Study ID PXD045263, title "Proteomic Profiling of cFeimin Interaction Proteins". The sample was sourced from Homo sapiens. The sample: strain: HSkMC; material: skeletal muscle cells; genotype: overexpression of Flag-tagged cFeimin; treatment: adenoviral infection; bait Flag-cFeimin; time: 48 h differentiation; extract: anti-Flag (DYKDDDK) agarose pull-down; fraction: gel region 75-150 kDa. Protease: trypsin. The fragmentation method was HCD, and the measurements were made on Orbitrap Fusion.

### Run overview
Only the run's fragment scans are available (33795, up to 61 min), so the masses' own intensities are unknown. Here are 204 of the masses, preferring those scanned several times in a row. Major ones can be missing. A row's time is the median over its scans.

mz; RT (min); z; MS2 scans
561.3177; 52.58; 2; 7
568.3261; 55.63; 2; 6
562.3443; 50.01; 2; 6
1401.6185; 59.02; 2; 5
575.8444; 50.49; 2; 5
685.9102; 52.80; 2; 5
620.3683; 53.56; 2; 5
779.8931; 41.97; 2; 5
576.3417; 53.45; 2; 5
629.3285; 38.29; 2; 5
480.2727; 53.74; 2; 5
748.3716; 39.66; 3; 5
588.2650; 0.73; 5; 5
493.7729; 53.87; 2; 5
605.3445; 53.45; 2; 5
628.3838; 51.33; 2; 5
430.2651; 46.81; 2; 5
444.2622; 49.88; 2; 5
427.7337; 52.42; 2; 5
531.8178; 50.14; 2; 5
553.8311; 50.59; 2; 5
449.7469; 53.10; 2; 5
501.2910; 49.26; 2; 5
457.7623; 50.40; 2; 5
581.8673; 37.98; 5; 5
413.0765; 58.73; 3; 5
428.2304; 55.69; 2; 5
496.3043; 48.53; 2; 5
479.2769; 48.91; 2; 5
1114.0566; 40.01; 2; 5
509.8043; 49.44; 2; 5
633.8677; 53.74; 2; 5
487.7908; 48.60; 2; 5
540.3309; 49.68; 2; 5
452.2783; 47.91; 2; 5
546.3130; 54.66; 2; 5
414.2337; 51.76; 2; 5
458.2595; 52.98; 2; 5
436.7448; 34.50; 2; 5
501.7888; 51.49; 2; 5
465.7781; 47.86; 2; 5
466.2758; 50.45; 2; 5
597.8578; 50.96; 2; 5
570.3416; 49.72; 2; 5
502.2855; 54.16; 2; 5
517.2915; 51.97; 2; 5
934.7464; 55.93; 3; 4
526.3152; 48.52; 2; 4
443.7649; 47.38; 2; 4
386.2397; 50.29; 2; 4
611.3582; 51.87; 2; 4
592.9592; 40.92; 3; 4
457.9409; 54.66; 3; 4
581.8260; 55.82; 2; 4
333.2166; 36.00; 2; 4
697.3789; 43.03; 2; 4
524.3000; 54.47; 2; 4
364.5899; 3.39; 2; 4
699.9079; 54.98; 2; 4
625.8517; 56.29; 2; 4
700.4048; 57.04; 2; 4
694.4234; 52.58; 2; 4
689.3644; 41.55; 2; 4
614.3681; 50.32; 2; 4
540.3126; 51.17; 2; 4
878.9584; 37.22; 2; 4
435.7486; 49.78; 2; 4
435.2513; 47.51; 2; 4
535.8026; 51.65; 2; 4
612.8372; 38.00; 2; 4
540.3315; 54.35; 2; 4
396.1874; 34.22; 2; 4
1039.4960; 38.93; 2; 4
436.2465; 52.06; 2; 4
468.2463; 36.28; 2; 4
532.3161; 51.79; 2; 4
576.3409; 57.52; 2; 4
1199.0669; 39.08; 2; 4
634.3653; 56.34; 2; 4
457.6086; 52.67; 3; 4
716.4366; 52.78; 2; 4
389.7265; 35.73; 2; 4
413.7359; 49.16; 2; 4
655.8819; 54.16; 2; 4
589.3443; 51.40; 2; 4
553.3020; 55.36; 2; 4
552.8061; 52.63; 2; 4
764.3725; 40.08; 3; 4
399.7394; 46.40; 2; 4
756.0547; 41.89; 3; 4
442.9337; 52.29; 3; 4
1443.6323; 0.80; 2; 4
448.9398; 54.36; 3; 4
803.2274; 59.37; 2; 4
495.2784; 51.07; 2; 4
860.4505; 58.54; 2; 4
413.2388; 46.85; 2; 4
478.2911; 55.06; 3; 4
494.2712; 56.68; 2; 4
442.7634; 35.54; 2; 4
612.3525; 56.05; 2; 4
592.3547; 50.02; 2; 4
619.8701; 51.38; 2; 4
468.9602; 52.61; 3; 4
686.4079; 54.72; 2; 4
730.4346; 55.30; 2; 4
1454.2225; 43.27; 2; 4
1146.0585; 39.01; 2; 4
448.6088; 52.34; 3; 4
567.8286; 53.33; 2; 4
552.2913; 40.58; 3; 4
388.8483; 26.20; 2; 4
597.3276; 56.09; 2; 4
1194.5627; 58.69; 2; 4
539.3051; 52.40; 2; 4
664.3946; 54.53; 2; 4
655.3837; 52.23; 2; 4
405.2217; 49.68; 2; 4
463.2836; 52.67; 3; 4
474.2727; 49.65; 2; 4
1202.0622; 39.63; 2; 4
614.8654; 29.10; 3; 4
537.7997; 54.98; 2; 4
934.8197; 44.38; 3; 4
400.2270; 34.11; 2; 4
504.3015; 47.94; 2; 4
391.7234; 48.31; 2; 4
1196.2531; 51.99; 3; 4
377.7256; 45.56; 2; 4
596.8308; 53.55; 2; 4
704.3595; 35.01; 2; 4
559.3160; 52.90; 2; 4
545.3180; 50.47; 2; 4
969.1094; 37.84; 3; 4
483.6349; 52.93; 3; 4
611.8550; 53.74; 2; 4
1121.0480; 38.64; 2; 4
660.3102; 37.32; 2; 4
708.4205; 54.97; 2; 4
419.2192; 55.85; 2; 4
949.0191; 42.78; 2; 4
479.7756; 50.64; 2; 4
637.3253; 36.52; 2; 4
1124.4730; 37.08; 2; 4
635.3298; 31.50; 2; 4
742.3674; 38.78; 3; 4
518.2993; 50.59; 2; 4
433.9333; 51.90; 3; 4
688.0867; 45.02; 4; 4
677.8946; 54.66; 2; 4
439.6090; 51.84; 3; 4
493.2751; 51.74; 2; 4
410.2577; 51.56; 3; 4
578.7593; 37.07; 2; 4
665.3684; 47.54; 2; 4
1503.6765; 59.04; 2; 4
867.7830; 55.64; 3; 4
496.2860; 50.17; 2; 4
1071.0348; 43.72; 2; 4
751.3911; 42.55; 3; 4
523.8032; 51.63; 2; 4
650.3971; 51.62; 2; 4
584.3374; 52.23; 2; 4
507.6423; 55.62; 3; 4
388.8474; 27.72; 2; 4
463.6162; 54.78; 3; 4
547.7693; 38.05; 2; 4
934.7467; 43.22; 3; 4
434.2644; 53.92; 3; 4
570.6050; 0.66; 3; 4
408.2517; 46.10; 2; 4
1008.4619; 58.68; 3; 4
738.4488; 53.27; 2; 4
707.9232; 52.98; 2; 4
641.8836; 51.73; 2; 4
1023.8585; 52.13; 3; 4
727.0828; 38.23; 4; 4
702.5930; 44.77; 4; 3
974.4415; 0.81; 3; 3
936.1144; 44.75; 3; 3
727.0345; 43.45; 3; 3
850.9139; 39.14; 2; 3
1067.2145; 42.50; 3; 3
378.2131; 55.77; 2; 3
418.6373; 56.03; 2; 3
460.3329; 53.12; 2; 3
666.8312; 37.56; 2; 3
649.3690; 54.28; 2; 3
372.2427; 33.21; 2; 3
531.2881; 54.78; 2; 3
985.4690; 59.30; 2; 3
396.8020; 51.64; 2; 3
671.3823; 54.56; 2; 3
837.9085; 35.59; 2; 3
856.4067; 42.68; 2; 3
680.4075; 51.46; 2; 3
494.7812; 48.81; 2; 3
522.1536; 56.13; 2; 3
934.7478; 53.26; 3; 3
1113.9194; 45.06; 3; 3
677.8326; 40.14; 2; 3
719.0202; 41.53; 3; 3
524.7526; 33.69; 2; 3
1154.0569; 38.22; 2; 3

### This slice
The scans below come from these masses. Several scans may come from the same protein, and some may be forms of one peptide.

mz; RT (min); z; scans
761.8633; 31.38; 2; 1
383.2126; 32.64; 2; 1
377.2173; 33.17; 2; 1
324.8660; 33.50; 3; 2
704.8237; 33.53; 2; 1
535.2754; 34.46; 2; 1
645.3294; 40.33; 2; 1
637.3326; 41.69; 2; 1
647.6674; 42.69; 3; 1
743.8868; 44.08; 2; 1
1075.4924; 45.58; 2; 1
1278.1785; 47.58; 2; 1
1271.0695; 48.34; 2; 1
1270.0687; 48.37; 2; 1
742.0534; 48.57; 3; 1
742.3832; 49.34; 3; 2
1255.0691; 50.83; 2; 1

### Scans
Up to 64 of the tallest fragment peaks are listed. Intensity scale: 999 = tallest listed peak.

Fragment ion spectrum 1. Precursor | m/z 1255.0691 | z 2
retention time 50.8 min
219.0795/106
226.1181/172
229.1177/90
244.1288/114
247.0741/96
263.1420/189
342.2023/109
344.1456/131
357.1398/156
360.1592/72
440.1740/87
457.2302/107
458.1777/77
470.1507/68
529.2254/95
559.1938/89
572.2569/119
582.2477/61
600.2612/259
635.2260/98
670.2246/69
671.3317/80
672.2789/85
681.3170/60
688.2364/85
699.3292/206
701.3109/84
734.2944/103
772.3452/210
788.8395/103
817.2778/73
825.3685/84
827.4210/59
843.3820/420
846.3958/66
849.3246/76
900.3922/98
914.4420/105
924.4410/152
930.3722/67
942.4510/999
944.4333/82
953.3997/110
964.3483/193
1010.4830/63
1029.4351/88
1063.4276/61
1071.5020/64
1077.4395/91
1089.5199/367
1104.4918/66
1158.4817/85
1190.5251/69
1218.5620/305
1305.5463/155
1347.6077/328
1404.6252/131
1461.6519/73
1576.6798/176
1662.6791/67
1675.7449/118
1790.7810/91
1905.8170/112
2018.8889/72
Best match: DKPSGDTAAVFEEGGDVDDLLDMI 99%
Matched peaks: internal-DM-CO (219.08); b2-H2O (226.12); internal-DL (229.12); b2 (244.13); internal-DM (247.07); y2 (263.14); internal-DLL (342.20); internal-DDL (344.15); internal-PSGD (357.14); y3-H2O (360.16); internal-DDLL (457.23); internal-PSGDTA (529.23); b6-H2O (582.25); b6 (600.26); b7 (701.31); b8 (772.35); b16^2+ (788.84); b9-H2O (825.37); b9 (843.38); b10-H2O (924.44); b10 (942.45); b19^2+ (953.40); b11-H2O (1071.50); b11 (1089.52); b12 (1218.56); b13 (1347.61); b14 (1404.63); b15 (1461.65); b16 (1576.68); b17 (1675.74); b18 (1790.78); b20 (2018.89)

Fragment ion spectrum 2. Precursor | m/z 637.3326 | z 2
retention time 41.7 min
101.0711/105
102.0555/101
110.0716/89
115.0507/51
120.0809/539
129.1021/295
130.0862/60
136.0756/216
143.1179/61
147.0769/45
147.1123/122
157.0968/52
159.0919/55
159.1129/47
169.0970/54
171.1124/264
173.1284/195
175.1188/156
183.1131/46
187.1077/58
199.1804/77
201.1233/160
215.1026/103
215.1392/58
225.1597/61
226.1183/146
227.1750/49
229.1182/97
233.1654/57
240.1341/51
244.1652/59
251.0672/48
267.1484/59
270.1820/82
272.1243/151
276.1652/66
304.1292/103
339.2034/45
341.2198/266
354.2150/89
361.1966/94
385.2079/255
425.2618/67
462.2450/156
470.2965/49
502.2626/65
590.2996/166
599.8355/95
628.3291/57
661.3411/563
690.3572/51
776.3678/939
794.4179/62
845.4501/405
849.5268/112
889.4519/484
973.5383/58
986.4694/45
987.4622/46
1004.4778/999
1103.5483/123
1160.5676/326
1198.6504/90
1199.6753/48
Best match: LGVDLDAQTWR 99%
Matched peaks: imm Q (101.07); internal-GV-CO (129.10); a2 (143.12); internal-GV (157.10); imm W (159.09); b2 (171.11); y1 (175.12); internal-VD-CO (187.11); internal-DL-CO (201.12); internal-VD (215.10); internal-DL (229.12); b3 (270.18); internal-GVD (272.12); y2 (361.20); b4 (385.21); y3 (462.25); y4 (590.30); precursor-H2O^2+ (628.33); y5 (661.34); y6 (776.37); y7 (889.45); y8-H2O (986.47); y8 (1004.48); y9 (1103.55); y10 (1160.57)

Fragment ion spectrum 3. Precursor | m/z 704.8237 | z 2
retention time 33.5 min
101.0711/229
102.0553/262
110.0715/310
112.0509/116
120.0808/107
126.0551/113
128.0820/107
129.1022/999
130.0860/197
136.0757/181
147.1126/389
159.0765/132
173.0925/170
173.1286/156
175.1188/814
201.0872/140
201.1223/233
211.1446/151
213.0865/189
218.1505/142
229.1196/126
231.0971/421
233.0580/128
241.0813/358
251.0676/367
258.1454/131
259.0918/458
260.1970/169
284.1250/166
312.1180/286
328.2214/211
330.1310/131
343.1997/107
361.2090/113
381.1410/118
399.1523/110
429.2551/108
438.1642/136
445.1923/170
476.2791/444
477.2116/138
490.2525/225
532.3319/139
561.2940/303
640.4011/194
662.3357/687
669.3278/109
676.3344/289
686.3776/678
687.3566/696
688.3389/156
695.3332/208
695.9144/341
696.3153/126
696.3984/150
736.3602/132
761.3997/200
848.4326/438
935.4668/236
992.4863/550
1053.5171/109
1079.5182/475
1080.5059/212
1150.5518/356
Best match: EEASGSSVTAEE[+14.0157]AK 90%
Matched peaks: a1 (102.06); y1-H2O (129.10); y1-NH3 (130.09); y1 (147.11); internal-AS (159.08); internal-TA (173.09); internal-EA (201.09); y2-NH3 (201.12); y2 (218.15); a2 (231.10); b2-H2O (241.08); b2 (259.09); b3-H2O (312.12); b3 (330.13); y3-H2O (343.20); y3 (361.21); b4-H2O (399.15); internal-TAEE[+14.0157] (445.19); y4 (490.25); y5 (561.29); y6 (662.34); precursor-NH3^2+ (696.32); y7 (761.40); y8 (848.43); y9 (935.47); y10 (992.49); y11 (1079.52); y12 (1150.55)

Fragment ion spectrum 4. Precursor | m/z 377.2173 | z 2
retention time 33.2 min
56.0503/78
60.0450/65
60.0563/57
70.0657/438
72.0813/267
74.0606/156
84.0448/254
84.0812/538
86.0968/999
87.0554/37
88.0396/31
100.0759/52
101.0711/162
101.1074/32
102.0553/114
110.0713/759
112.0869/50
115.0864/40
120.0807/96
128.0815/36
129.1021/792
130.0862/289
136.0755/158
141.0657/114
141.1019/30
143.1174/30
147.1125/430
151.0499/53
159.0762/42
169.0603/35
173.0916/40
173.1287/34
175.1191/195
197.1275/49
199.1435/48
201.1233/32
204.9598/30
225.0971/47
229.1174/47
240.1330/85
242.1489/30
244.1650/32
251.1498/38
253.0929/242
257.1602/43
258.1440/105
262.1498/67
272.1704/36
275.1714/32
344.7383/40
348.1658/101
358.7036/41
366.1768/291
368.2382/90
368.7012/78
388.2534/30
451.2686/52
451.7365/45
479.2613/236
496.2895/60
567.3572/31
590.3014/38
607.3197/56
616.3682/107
Best match: HLVEAGK 60%; or something else 40%
Matched peaks: imm V (72.08); imm E-H2O (84.04); imm K-NH3 (84.08); imm L/I (86.10); imm K (101.11); imm E (102.06); imm H (110.07); y1-H2O (129.10); y1-NH3 (130.09); y1 (147.11); b4^2+ (240.13); b2 (251.15); y3-H2O (257.16); y3-NH3 (258.14); y3 (275.17); precursor-NH3^2+ (368.70); a4 (451.27); b4 (479.26); b6 (607.32); y6 (616.37)

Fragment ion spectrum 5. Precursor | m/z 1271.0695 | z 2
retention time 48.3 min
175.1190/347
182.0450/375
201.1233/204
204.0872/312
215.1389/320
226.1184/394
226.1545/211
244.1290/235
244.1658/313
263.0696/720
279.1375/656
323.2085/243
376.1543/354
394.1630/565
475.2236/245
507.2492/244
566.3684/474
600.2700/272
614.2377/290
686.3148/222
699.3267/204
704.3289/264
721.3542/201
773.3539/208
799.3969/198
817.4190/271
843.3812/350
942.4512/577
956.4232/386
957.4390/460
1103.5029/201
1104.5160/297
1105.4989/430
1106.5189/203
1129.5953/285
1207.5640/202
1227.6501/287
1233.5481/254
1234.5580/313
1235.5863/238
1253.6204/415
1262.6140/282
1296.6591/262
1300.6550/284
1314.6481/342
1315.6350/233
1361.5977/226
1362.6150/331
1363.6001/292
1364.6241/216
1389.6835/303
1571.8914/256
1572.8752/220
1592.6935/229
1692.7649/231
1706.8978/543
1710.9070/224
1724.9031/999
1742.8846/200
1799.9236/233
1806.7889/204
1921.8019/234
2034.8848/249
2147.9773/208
Best match: no peptide assigned

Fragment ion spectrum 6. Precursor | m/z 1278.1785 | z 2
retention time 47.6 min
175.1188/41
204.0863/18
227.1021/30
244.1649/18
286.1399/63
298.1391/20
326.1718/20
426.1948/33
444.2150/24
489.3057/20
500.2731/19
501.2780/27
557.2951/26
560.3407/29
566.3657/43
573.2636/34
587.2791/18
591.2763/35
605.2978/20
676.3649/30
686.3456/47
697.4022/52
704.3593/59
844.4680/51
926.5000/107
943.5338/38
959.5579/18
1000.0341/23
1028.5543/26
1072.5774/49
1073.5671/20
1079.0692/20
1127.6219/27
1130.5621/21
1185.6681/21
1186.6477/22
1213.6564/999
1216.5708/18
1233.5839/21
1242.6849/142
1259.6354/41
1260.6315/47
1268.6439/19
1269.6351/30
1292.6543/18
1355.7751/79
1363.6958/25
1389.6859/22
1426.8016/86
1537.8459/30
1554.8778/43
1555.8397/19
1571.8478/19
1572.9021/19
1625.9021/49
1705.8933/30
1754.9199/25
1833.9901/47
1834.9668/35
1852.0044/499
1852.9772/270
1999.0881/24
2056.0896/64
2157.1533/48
Best match: GVEITGFPEAQALGLEVFHAGTALK 99%
Matched peaks: internal-PE (227.10); b3 (286.14); internal-PEA (298.14); y5 (489.31); b5 (500.27); b6 (557.30); y6 (560.34); a7 (676.36); b7-H2O (686.35); y7 (697.40); b7 (704.36); y8 (844.47); y18^2+ (926.50); y9 (943.53); y19^2+ (1000.03); y20^2+ (1028.55); y10 (1072.58); y21^2+ (1079.07); y11 (1185.67); y12 (1242.68); y13 (1355.78); y14 (1426.80); y15-NH3 (1537.85); y15 (1554.88); y16 (1625.90); y17 (1754.92); y18-H2O (1833.99); y18-NH3 (1834.97); y18 (1852.00); y19 (1999.09); y20 (2056.09); y21 (2157.15)

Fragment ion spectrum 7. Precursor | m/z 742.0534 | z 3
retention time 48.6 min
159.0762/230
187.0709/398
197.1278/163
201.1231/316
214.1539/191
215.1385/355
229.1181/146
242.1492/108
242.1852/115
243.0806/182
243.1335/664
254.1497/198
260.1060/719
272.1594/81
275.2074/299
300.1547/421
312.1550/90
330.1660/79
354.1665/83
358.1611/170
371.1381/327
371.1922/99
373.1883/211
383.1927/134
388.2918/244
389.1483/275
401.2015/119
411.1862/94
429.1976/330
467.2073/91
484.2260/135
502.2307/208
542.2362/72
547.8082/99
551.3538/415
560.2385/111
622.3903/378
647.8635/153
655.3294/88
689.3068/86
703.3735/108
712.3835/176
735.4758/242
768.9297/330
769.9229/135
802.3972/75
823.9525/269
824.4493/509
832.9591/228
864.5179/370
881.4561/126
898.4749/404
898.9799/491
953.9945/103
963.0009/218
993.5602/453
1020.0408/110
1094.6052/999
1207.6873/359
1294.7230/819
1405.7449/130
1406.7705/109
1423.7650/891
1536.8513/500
Best match: ADLEMQIESLTEELAYLKK 99%
Matched peaks: a2 (159.08); b2 (187.07); internal-LT-H2O (197.13); internal-SL (201.12); internal-QI-CO (214.15); internal-LT (215.14); internal-DL (229.12); internal-QI (242.15); internal-LK (242.19); internal-LE (243.13); internal-MQ (260.11); a3 (272.16); y2 (275.21); b3 (300.15); internal-IES-H2O (312.16); internal-IES (330.17); internal-DLE (358.16); internal-EMQ-H2O (371.14); internal-QIE (371.19); internal-MQI (373.19); y3 (388.29); internal-EMQ (389.15); a4 (401.20); b4-H2O (411.19); b4 (429.20); internal-LEMQ (502.23); y9^2+ (547.81); y4 (551.35); b5 (560.24); y5 (622.39); y11^2+ (647.86); y12^2+ (712.38); y6 (735.48); y13^2+ (768.93); y14-H2O^2+ (823.95); y14-NH3^2+ (824.45); y14^2+ (832.96); y7 (864.52); y15^2+ (898.47); y15^2+ iso1 (898.98); y16-H2O^2+ (953.99); y16^2+ (963.00); y8 (993.56); y9 (1094.61); y10 (1207.69); y11 (1294.72); y12-H2O (1405.74); y12 (1423.77); y13 (1536.85)

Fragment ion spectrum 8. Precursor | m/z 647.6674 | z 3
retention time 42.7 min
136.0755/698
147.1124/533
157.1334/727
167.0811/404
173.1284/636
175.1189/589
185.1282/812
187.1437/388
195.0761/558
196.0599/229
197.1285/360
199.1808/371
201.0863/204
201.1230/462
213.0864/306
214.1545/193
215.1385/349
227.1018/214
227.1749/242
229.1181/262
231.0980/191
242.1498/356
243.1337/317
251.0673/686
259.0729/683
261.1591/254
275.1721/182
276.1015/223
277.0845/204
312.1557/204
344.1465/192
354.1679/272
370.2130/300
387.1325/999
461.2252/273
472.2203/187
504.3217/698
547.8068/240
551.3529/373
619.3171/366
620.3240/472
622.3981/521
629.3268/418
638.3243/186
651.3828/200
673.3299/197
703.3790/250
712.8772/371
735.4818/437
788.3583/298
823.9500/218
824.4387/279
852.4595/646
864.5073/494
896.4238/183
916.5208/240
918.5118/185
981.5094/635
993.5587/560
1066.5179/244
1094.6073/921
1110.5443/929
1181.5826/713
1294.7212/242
Against scan 7, the neutral mass is about 283.16 Da lighter. Shared peaks include that scan's y4, y6, y8, y9, y9^2+ and y11. Shifted by that mass: that scan's b5 to 277.08 (b2 here).
Best match: EM[+15.9949]QIESLTEELAYLKK 99%
Matched peaks: imm Y (136.08); y1 (147.11); b2-CH4SO (213.09); b2-H2O (259.07); b2 (277.08); b3-H2O (387.13); y9^2+ (547.81); y4 (551.35); y12-H2O^2+ (703.38); y6 (735.48); y14-H2O^2+ (823.95); y14-NH3^2+ (824.44); y8 (993.56); y9 (1094.61); y11 (1294.72)

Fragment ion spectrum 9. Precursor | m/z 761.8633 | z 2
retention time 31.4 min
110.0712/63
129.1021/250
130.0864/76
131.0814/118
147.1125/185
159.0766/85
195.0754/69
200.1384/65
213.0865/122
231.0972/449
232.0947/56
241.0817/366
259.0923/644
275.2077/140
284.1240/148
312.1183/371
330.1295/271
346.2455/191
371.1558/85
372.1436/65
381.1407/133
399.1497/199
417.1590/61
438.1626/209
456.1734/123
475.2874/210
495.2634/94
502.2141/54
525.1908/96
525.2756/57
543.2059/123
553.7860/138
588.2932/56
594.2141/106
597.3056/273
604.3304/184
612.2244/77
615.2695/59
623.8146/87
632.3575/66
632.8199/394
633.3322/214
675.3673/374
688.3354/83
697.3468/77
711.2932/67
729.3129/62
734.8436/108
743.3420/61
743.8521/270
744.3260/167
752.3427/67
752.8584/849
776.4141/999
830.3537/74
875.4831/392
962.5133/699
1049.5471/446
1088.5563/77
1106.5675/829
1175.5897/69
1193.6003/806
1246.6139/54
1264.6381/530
Relative to scan 3, the neutral mass is about 114.08 Da heavier. Shared peaks include scan 3's b2, b3 and y1. Shifted by that mass: scan 3's y3 to 475.29 (y4 here), y4 to 604.33 (y5 here), y5 to 675.37 (y6 here), y6 to 776.41 (y7 here), y7 to 875.48 (y8 here).
Best match: EEASGSSVTAEEAKK 99%
Matched peaks: y1-H2O (129.10); y1-NH3 (130.09); internal-AS-CO (131.08); y1 (147.11); internal-AS (159.08); internal-AK (200.14); a2 (231.10); internal-SGS (232.09); b2-H2O (241.08); b2 (259.09); y2 (275.21); b3-H2O (312.12); b3 (330.13); y3 (346.25); b4-H2O (399.15); b4 (417.16); b5-H2O (456.17); y4 (475.29); y10^2+ (525.28); b6-H2O (543.21); y11^2+ (553.79); y12-H2O^2+ (588.29); y12^2+ (597.31); y5 (604.33); y13-H2O^2+ (623.81); y13^2+ (632.82); y6 (675.37); y14-H2O^2+ (688.34); y14^2+ (697.35); precursor-H2O^2+ (752.86); y7 (776.41); b9-H2O (830.35); y8 (875.48); y9 (962.51); y10 (1049.55); y11-H2O (1088.56); y11 (1106.57); y12-H2O (1175.59); y12 (1193.60); y13 (1264.64)

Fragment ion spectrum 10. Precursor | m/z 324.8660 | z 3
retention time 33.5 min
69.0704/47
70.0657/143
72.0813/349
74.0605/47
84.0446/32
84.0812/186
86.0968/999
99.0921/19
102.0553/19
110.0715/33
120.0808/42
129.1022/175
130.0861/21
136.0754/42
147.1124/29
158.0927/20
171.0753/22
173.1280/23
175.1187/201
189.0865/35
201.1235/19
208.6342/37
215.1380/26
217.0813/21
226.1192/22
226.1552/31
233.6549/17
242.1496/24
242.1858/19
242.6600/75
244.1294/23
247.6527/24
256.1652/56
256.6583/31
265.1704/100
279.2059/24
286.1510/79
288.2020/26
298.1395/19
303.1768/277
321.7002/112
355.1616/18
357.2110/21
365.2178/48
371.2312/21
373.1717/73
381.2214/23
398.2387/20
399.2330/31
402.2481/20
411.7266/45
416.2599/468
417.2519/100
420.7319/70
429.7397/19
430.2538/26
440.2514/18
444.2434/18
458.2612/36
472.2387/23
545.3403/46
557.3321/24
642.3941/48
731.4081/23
Best match: IKDTVLQR 99%
Matched peaks: imm V (72.08); imm T (74.06); imm Q-NH3 (84.04); imm K-NH3 (84.08); imm L/I (86.10); y1-NH3 (158.09); internal-TV-CO (173.13); y1 (175.12); internal-DT-CO (189.09); internal-TV (201.12); y3^2+ (208.63); internal-DT (217.08); internal-LQ (242.15); b2 (242.19); internal-KD (244.13); y2-NH3 (286.15); y2 (303.18); b3 (357.21); y3-NH3 (399.23); y3 (416.26); y7^2+ (430.25); b4-H2O (440.25); internal-KDTV (444.24); b4 (458.26); b5 (557.33); y6 (731.41)

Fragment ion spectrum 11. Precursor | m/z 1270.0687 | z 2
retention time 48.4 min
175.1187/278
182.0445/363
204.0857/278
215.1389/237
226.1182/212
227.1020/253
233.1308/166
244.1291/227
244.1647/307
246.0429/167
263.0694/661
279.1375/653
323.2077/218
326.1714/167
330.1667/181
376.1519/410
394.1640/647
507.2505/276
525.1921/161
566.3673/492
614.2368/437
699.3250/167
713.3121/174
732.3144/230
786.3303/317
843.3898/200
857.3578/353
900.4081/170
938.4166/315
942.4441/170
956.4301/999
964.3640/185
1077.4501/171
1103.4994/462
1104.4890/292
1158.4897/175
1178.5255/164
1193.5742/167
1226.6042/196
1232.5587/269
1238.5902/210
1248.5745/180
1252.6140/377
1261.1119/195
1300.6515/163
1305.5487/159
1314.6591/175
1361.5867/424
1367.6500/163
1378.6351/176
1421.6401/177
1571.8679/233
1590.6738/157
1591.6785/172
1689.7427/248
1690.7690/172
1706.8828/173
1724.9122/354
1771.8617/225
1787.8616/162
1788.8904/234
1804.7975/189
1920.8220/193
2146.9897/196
Best match: DKPSGDTAAVFE[+14.0157]EGGDVDDLLDM[+15.9949]I 35%; or something else 65%
Matched peaks: y2-CH4SO (215.14); b2-H2O (226.12); b2-NH3 (227.10); b2 (244.13); y2 (279.14); y3-CH4SO (330.17); y3-H2O (376.15); y3 (394.16); y4 (507.25); b9 (843.39); b10 (942.44); y10-H2O (1103.50); y11 (1178.53); b12 (1232.56); b16 (1590.67); b16 iso1 (1591.68); b17 (1689.74); b18 (1804.80)

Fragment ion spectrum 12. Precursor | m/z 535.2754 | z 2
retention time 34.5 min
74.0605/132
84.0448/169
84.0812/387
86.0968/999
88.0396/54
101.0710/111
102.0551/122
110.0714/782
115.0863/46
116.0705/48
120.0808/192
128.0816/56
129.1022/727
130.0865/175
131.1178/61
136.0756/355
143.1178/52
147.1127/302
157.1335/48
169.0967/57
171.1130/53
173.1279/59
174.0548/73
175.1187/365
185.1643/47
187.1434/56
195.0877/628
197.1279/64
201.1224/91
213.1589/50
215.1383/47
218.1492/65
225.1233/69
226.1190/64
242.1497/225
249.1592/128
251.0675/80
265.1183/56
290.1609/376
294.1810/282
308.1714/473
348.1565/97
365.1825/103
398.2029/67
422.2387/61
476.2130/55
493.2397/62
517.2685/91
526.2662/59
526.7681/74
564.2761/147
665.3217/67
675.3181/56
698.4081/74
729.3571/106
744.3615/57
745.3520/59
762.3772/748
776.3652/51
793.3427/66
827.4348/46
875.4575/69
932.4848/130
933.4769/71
Best match: HGIPTAQW[+31.9898]K 90%
Matched peaks: imm T (74.06); imm Q-NH3 (84.04); imm K-NH3 (84.08); imm L/I (86.10); imm Q (101.07); imm H (110.07); y1-H2O (129.10); y1-NH3 (130.09); internal-GI-CO (143.12); y1 (147.11); internal-GI (171.11); b2 (195.09); b3-H2O (290.16); b3 (308.17); y2-NH3 (348.16); y2 (365.18); internal-PTAQ (398.20); y3-NH3 (476.21); y3 (493.24); precursor-H2O^2+ (526.27); precursor-H2O^2+ iso1 (526.77); y4 (564.28); y5 (665.32); y6-H2O (744.36); y6-NH3 (745.35); y6 (762.38); y7 (875.46); y8 (932.48)

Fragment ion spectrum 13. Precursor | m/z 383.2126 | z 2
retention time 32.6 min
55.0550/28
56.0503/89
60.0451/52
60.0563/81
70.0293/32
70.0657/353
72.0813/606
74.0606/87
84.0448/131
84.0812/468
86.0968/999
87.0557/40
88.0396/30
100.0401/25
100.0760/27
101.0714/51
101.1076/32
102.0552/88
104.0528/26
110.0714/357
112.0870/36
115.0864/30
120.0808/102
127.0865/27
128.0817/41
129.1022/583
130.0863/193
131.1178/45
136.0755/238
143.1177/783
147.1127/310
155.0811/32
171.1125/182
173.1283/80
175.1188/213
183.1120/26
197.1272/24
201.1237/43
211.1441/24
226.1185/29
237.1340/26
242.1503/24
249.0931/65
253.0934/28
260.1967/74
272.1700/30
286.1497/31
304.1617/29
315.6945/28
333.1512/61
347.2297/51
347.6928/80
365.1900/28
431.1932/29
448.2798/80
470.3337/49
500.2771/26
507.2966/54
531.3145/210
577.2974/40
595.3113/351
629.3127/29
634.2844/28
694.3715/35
Best match: AVM[+15.9949]TSIK 99%
Matched peaks: imm S (60.05); imm V (72.08); imm T (74.06); imm K-NH3 (84.08); imm L/I (86.10); imm K (101.11); imm M (104.05); y1-H2O (129.10); y1-NH3 (130.09); a2 (143.12); y1 (147.11); b2 (171.11); internal-SI-CO (173.13); internal-SI-H2O (183.11); internal-SI (201.12); y2 (260.20); y6-CH4SO^2+ (315.69); y3 (347.23); y6^2+ (347.69); y4 (448.28); y5-CH4SO (531.31); y5-H2O (577.30); y5 (595.31)

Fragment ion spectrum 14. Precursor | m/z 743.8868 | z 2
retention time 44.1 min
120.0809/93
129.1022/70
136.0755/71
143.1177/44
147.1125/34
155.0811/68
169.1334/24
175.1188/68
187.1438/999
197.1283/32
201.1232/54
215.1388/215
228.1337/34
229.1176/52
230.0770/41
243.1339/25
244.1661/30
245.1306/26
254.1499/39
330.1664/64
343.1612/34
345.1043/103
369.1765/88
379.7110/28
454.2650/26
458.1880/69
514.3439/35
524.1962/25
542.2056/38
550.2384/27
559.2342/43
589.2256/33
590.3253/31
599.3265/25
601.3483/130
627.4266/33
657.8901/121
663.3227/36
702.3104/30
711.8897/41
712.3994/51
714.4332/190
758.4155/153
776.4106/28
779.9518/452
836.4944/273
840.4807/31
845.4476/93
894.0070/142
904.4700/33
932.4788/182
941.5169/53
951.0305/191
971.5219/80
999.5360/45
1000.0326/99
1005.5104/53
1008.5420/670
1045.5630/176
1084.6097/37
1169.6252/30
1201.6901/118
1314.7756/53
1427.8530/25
Best match: PGVDLTQLLNNM[+15.9949]R 90%
Matched peaks: b2 (155.08); y1 (175.12); b3 (254.15); b4 (369.18); y4 (550.24); y5-CH4SO (599.33); y5 (663.32); precursor-CH4SO^2+ (711.89); y6 (776.41); y7 (904.47); y8-CH4SO (941.52); y8 (1005.51); y10-CH4SO (1169.63)

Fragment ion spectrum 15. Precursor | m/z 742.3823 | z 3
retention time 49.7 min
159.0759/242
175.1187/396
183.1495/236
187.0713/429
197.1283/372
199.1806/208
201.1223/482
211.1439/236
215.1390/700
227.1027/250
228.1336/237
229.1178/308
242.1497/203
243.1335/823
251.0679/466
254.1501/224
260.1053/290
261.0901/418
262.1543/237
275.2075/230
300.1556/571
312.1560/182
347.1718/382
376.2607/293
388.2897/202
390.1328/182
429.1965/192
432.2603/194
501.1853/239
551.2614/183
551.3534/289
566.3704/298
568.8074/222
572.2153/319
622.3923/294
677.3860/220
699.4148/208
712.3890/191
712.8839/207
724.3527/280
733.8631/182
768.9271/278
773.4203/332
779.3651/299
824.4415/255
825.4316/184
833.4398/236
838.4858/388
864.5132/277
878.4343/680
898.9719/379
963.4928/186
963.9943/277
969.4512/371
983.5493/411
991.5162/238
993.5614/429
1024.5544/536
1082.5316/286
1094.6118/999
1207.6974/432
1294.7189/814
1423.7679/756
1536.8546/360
Relative to scan 7, the neutral mass is about 0.99 Da heavier. Recurring here: scan 7's y8, y9, y10, y11, y12, y12^2+, y13 and y13^2+. Shifted by that mass, divided by the ion's charge: that scan's y14^2+ to 833.44, y15^2+ to 898.97, y16^2+ to 963.49.
Best match: ADLEMQ[+0.9840]IESLTEELAYLKK 98%
Matched peaks: a2 (159.08); b2 (187.07); y2 (275.21); b3 (300.16); y3 (388.29); internal-EMQ[+0.9840] (390.13); b4 (429.20); y4 (551.35); y5 (622.39); y12^2+ (712.39); y13^2+ (768.93); y14-H2O^2+ (824.44); y14^2+ (833.44); y7 (864.51); y15^2+ (898.97); y16^2+ (963.49); y16^2+ iso1 (963.99); y8 (993.56); y9 (1094.61); y10 (1207.70); y11 (1294.72); y12 (1423.77); y13 (1536.85)

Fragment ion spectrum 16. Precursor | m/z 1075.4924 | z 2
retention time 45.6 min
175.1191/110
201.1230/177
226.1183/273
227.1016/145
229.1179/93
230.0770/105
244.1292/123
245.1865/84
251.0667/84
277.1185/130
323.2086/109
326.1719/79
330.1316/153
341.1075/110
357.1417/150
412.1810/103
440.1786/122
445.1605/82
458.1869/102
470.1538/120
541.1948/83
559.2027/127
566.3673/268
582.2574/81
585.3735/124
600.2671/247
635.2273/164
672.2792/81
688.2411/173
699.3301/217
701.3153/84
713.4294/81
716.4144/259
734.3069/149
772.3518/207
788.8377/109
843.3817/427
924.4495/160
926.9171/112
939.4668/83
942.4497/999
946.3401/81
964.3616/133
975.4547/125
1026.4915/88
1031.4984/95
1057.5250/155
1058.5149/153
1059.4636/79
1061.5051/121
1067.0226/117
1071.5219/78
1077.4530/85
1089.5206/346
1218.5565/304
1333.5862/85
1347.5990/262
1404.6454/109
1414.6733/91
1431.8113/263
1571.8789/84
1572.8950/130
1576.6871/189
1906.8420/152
Compared with scan 1, this peptide measures about 359.15 Da lighter. Recurring here: scan 1's b9, b10, b11, b12, b13, b14, b16 and b16^2+.
Best match: DKPSGDTAAVFEEGGDVDDLL 99%
Matched peaks: internal-DL-CO (201.12); b2-H2O (226.12); b2-NH3 (227.10); internal-DL (229.12); internal-GGD (230.08); b2 (244.13); y2 (245.19); internal-FE (277.12); internal-DVD (330.13); internal-PSGD (357.14); internal-PSGDT (458.19); b6-H2O (582.26); b6 (600.27); b7 (701.32); b8 (772.35); b16^2+ (788.84); b9 (843.38); b10-H2O (924.45); b10 (942.45); b11-H2O (1071.52); b11 (1089.52); b12 (1218.56); b13 (1347.60); b14 (1404.65); b16 (1576.69); y19 (1906.84)

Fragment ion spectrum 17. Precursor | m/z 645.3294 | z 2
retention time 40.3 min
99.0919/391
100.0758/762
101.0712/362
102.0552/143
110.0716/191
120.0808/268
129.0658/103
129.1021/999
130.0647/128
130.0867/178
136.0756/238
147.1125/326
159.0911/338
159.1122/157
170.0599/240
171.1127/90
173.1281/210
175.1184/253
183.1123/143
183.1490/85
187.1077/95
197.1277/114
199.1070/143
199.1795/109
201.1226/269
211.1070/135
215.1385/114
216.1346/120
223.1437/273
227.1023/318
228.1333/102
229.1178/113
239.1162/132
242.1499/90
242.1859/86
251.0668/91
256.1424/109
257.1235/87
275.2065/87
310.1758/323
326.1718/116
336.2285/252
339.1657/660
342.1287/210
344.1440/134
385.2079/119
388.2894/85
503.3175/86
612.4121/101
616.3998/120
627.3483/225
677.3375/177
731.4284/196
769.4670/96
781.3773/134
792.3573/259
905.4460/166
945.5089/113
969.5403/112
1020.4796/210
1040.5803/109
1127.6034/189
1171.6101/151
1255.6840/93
Relative to scan 2, the neutral mass is about 15.99 Da heavier. Shared peaks include scan 2's b2, b4 and y1. Shifted by that mass: scan 2's y5 to 677.34, y6 to 792.36, y7 to 905.45, y8 to 1020.48.
Best match: LGVDLDAQTW[+15.9949]R 70%; or something else 30%
Matched peaks: imm Q (101.07); imm W (159.09); b2 (171.11); y1 (175.12); a3 (242.19); y5^2+ (339.17); b4 (385.21); y5 (677.34); y6 (792.36); y7 (905.45); y8 (1020.48)

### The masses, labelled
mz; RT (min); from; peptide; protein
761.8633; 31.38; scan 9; EEASGSSVTAEEAKK; XRCC5
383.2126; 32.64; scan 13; AVM[+15.9949]TSIK; IARS1
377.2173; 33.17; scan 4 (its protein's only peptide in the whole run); HLVEAGK (uncertain); IL17REL, if the peptide is right (rests on one peptide)
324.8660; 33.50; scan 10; IKDTVLQR; GART
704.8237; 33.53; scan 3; EEASGSSVTAEE[+14.0157]AK; XRCC5
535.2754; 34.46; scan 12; HGIPTAQW[+31.9898]K; GART
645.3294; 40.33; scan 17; LGVDLDAQTW[+15.9949]R (uncertain); GART, if the peptide is right
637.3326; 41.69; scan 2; LGVDLDAQTWR; GART
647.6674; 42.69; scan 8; EM[+15.9949]QIESLTEELAYLKK; KRT10 (or a close relative), a contaminant
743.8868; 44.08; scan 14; PGVDLTQLLNNM[+15.9949]R; KRT10 (or a close relative), a contaminant
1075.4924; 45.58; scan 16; DKPSGDTAAVFEEGGDVDDLL; XRCC5
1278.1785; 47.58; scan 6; GVEITGFPEAQALGLEVFHAGTALK; GART
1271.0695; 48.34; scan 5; unlabelled; -
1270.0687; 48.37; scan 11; DKPSGDTAAVFE[+14.0157]EGGDVDDLLDM[+15.9949]I (only a guess); XRCC5, if the peptide is right
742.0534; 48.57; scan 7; ADLEMQIESLTEELAYLKK; KRT10 (or a close relative), a contaminant
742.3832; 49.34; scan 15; ADLEMQ[+0.9840]IESLTEELAYLKK; KRT10 (or a close relative), a contaminant
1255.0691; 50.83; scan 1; DKPSGDTAAVFEEGGDVDDLLDMI; XRCC5

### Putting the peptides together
- Scans 1, 3, 9 and 16: 4 peptides of X-ray repair cross-complementing protein 5 (XRCC5, P13010). These scans cover residues 689-703 and 709-732 of its 732 residues. Scan 11 may belong here too.
- Scans 2, 6, 10 and 12: 4 peptides of Trifunctional purine biosynthetic protein adenosine-3 (GART, P22102). These scans cover residues 117-125, 250-257, 351-375 and 698-708 of its 1010 residues. Scan 17 may belong here too.
- Scans 7, 8, 14 and 15: 3 peptides of Keratin, type I cytoskeletal 10 (KRT10, P13645), a common contaminant. These scans cover residues 267-285 and 310-322 of its 584 residues.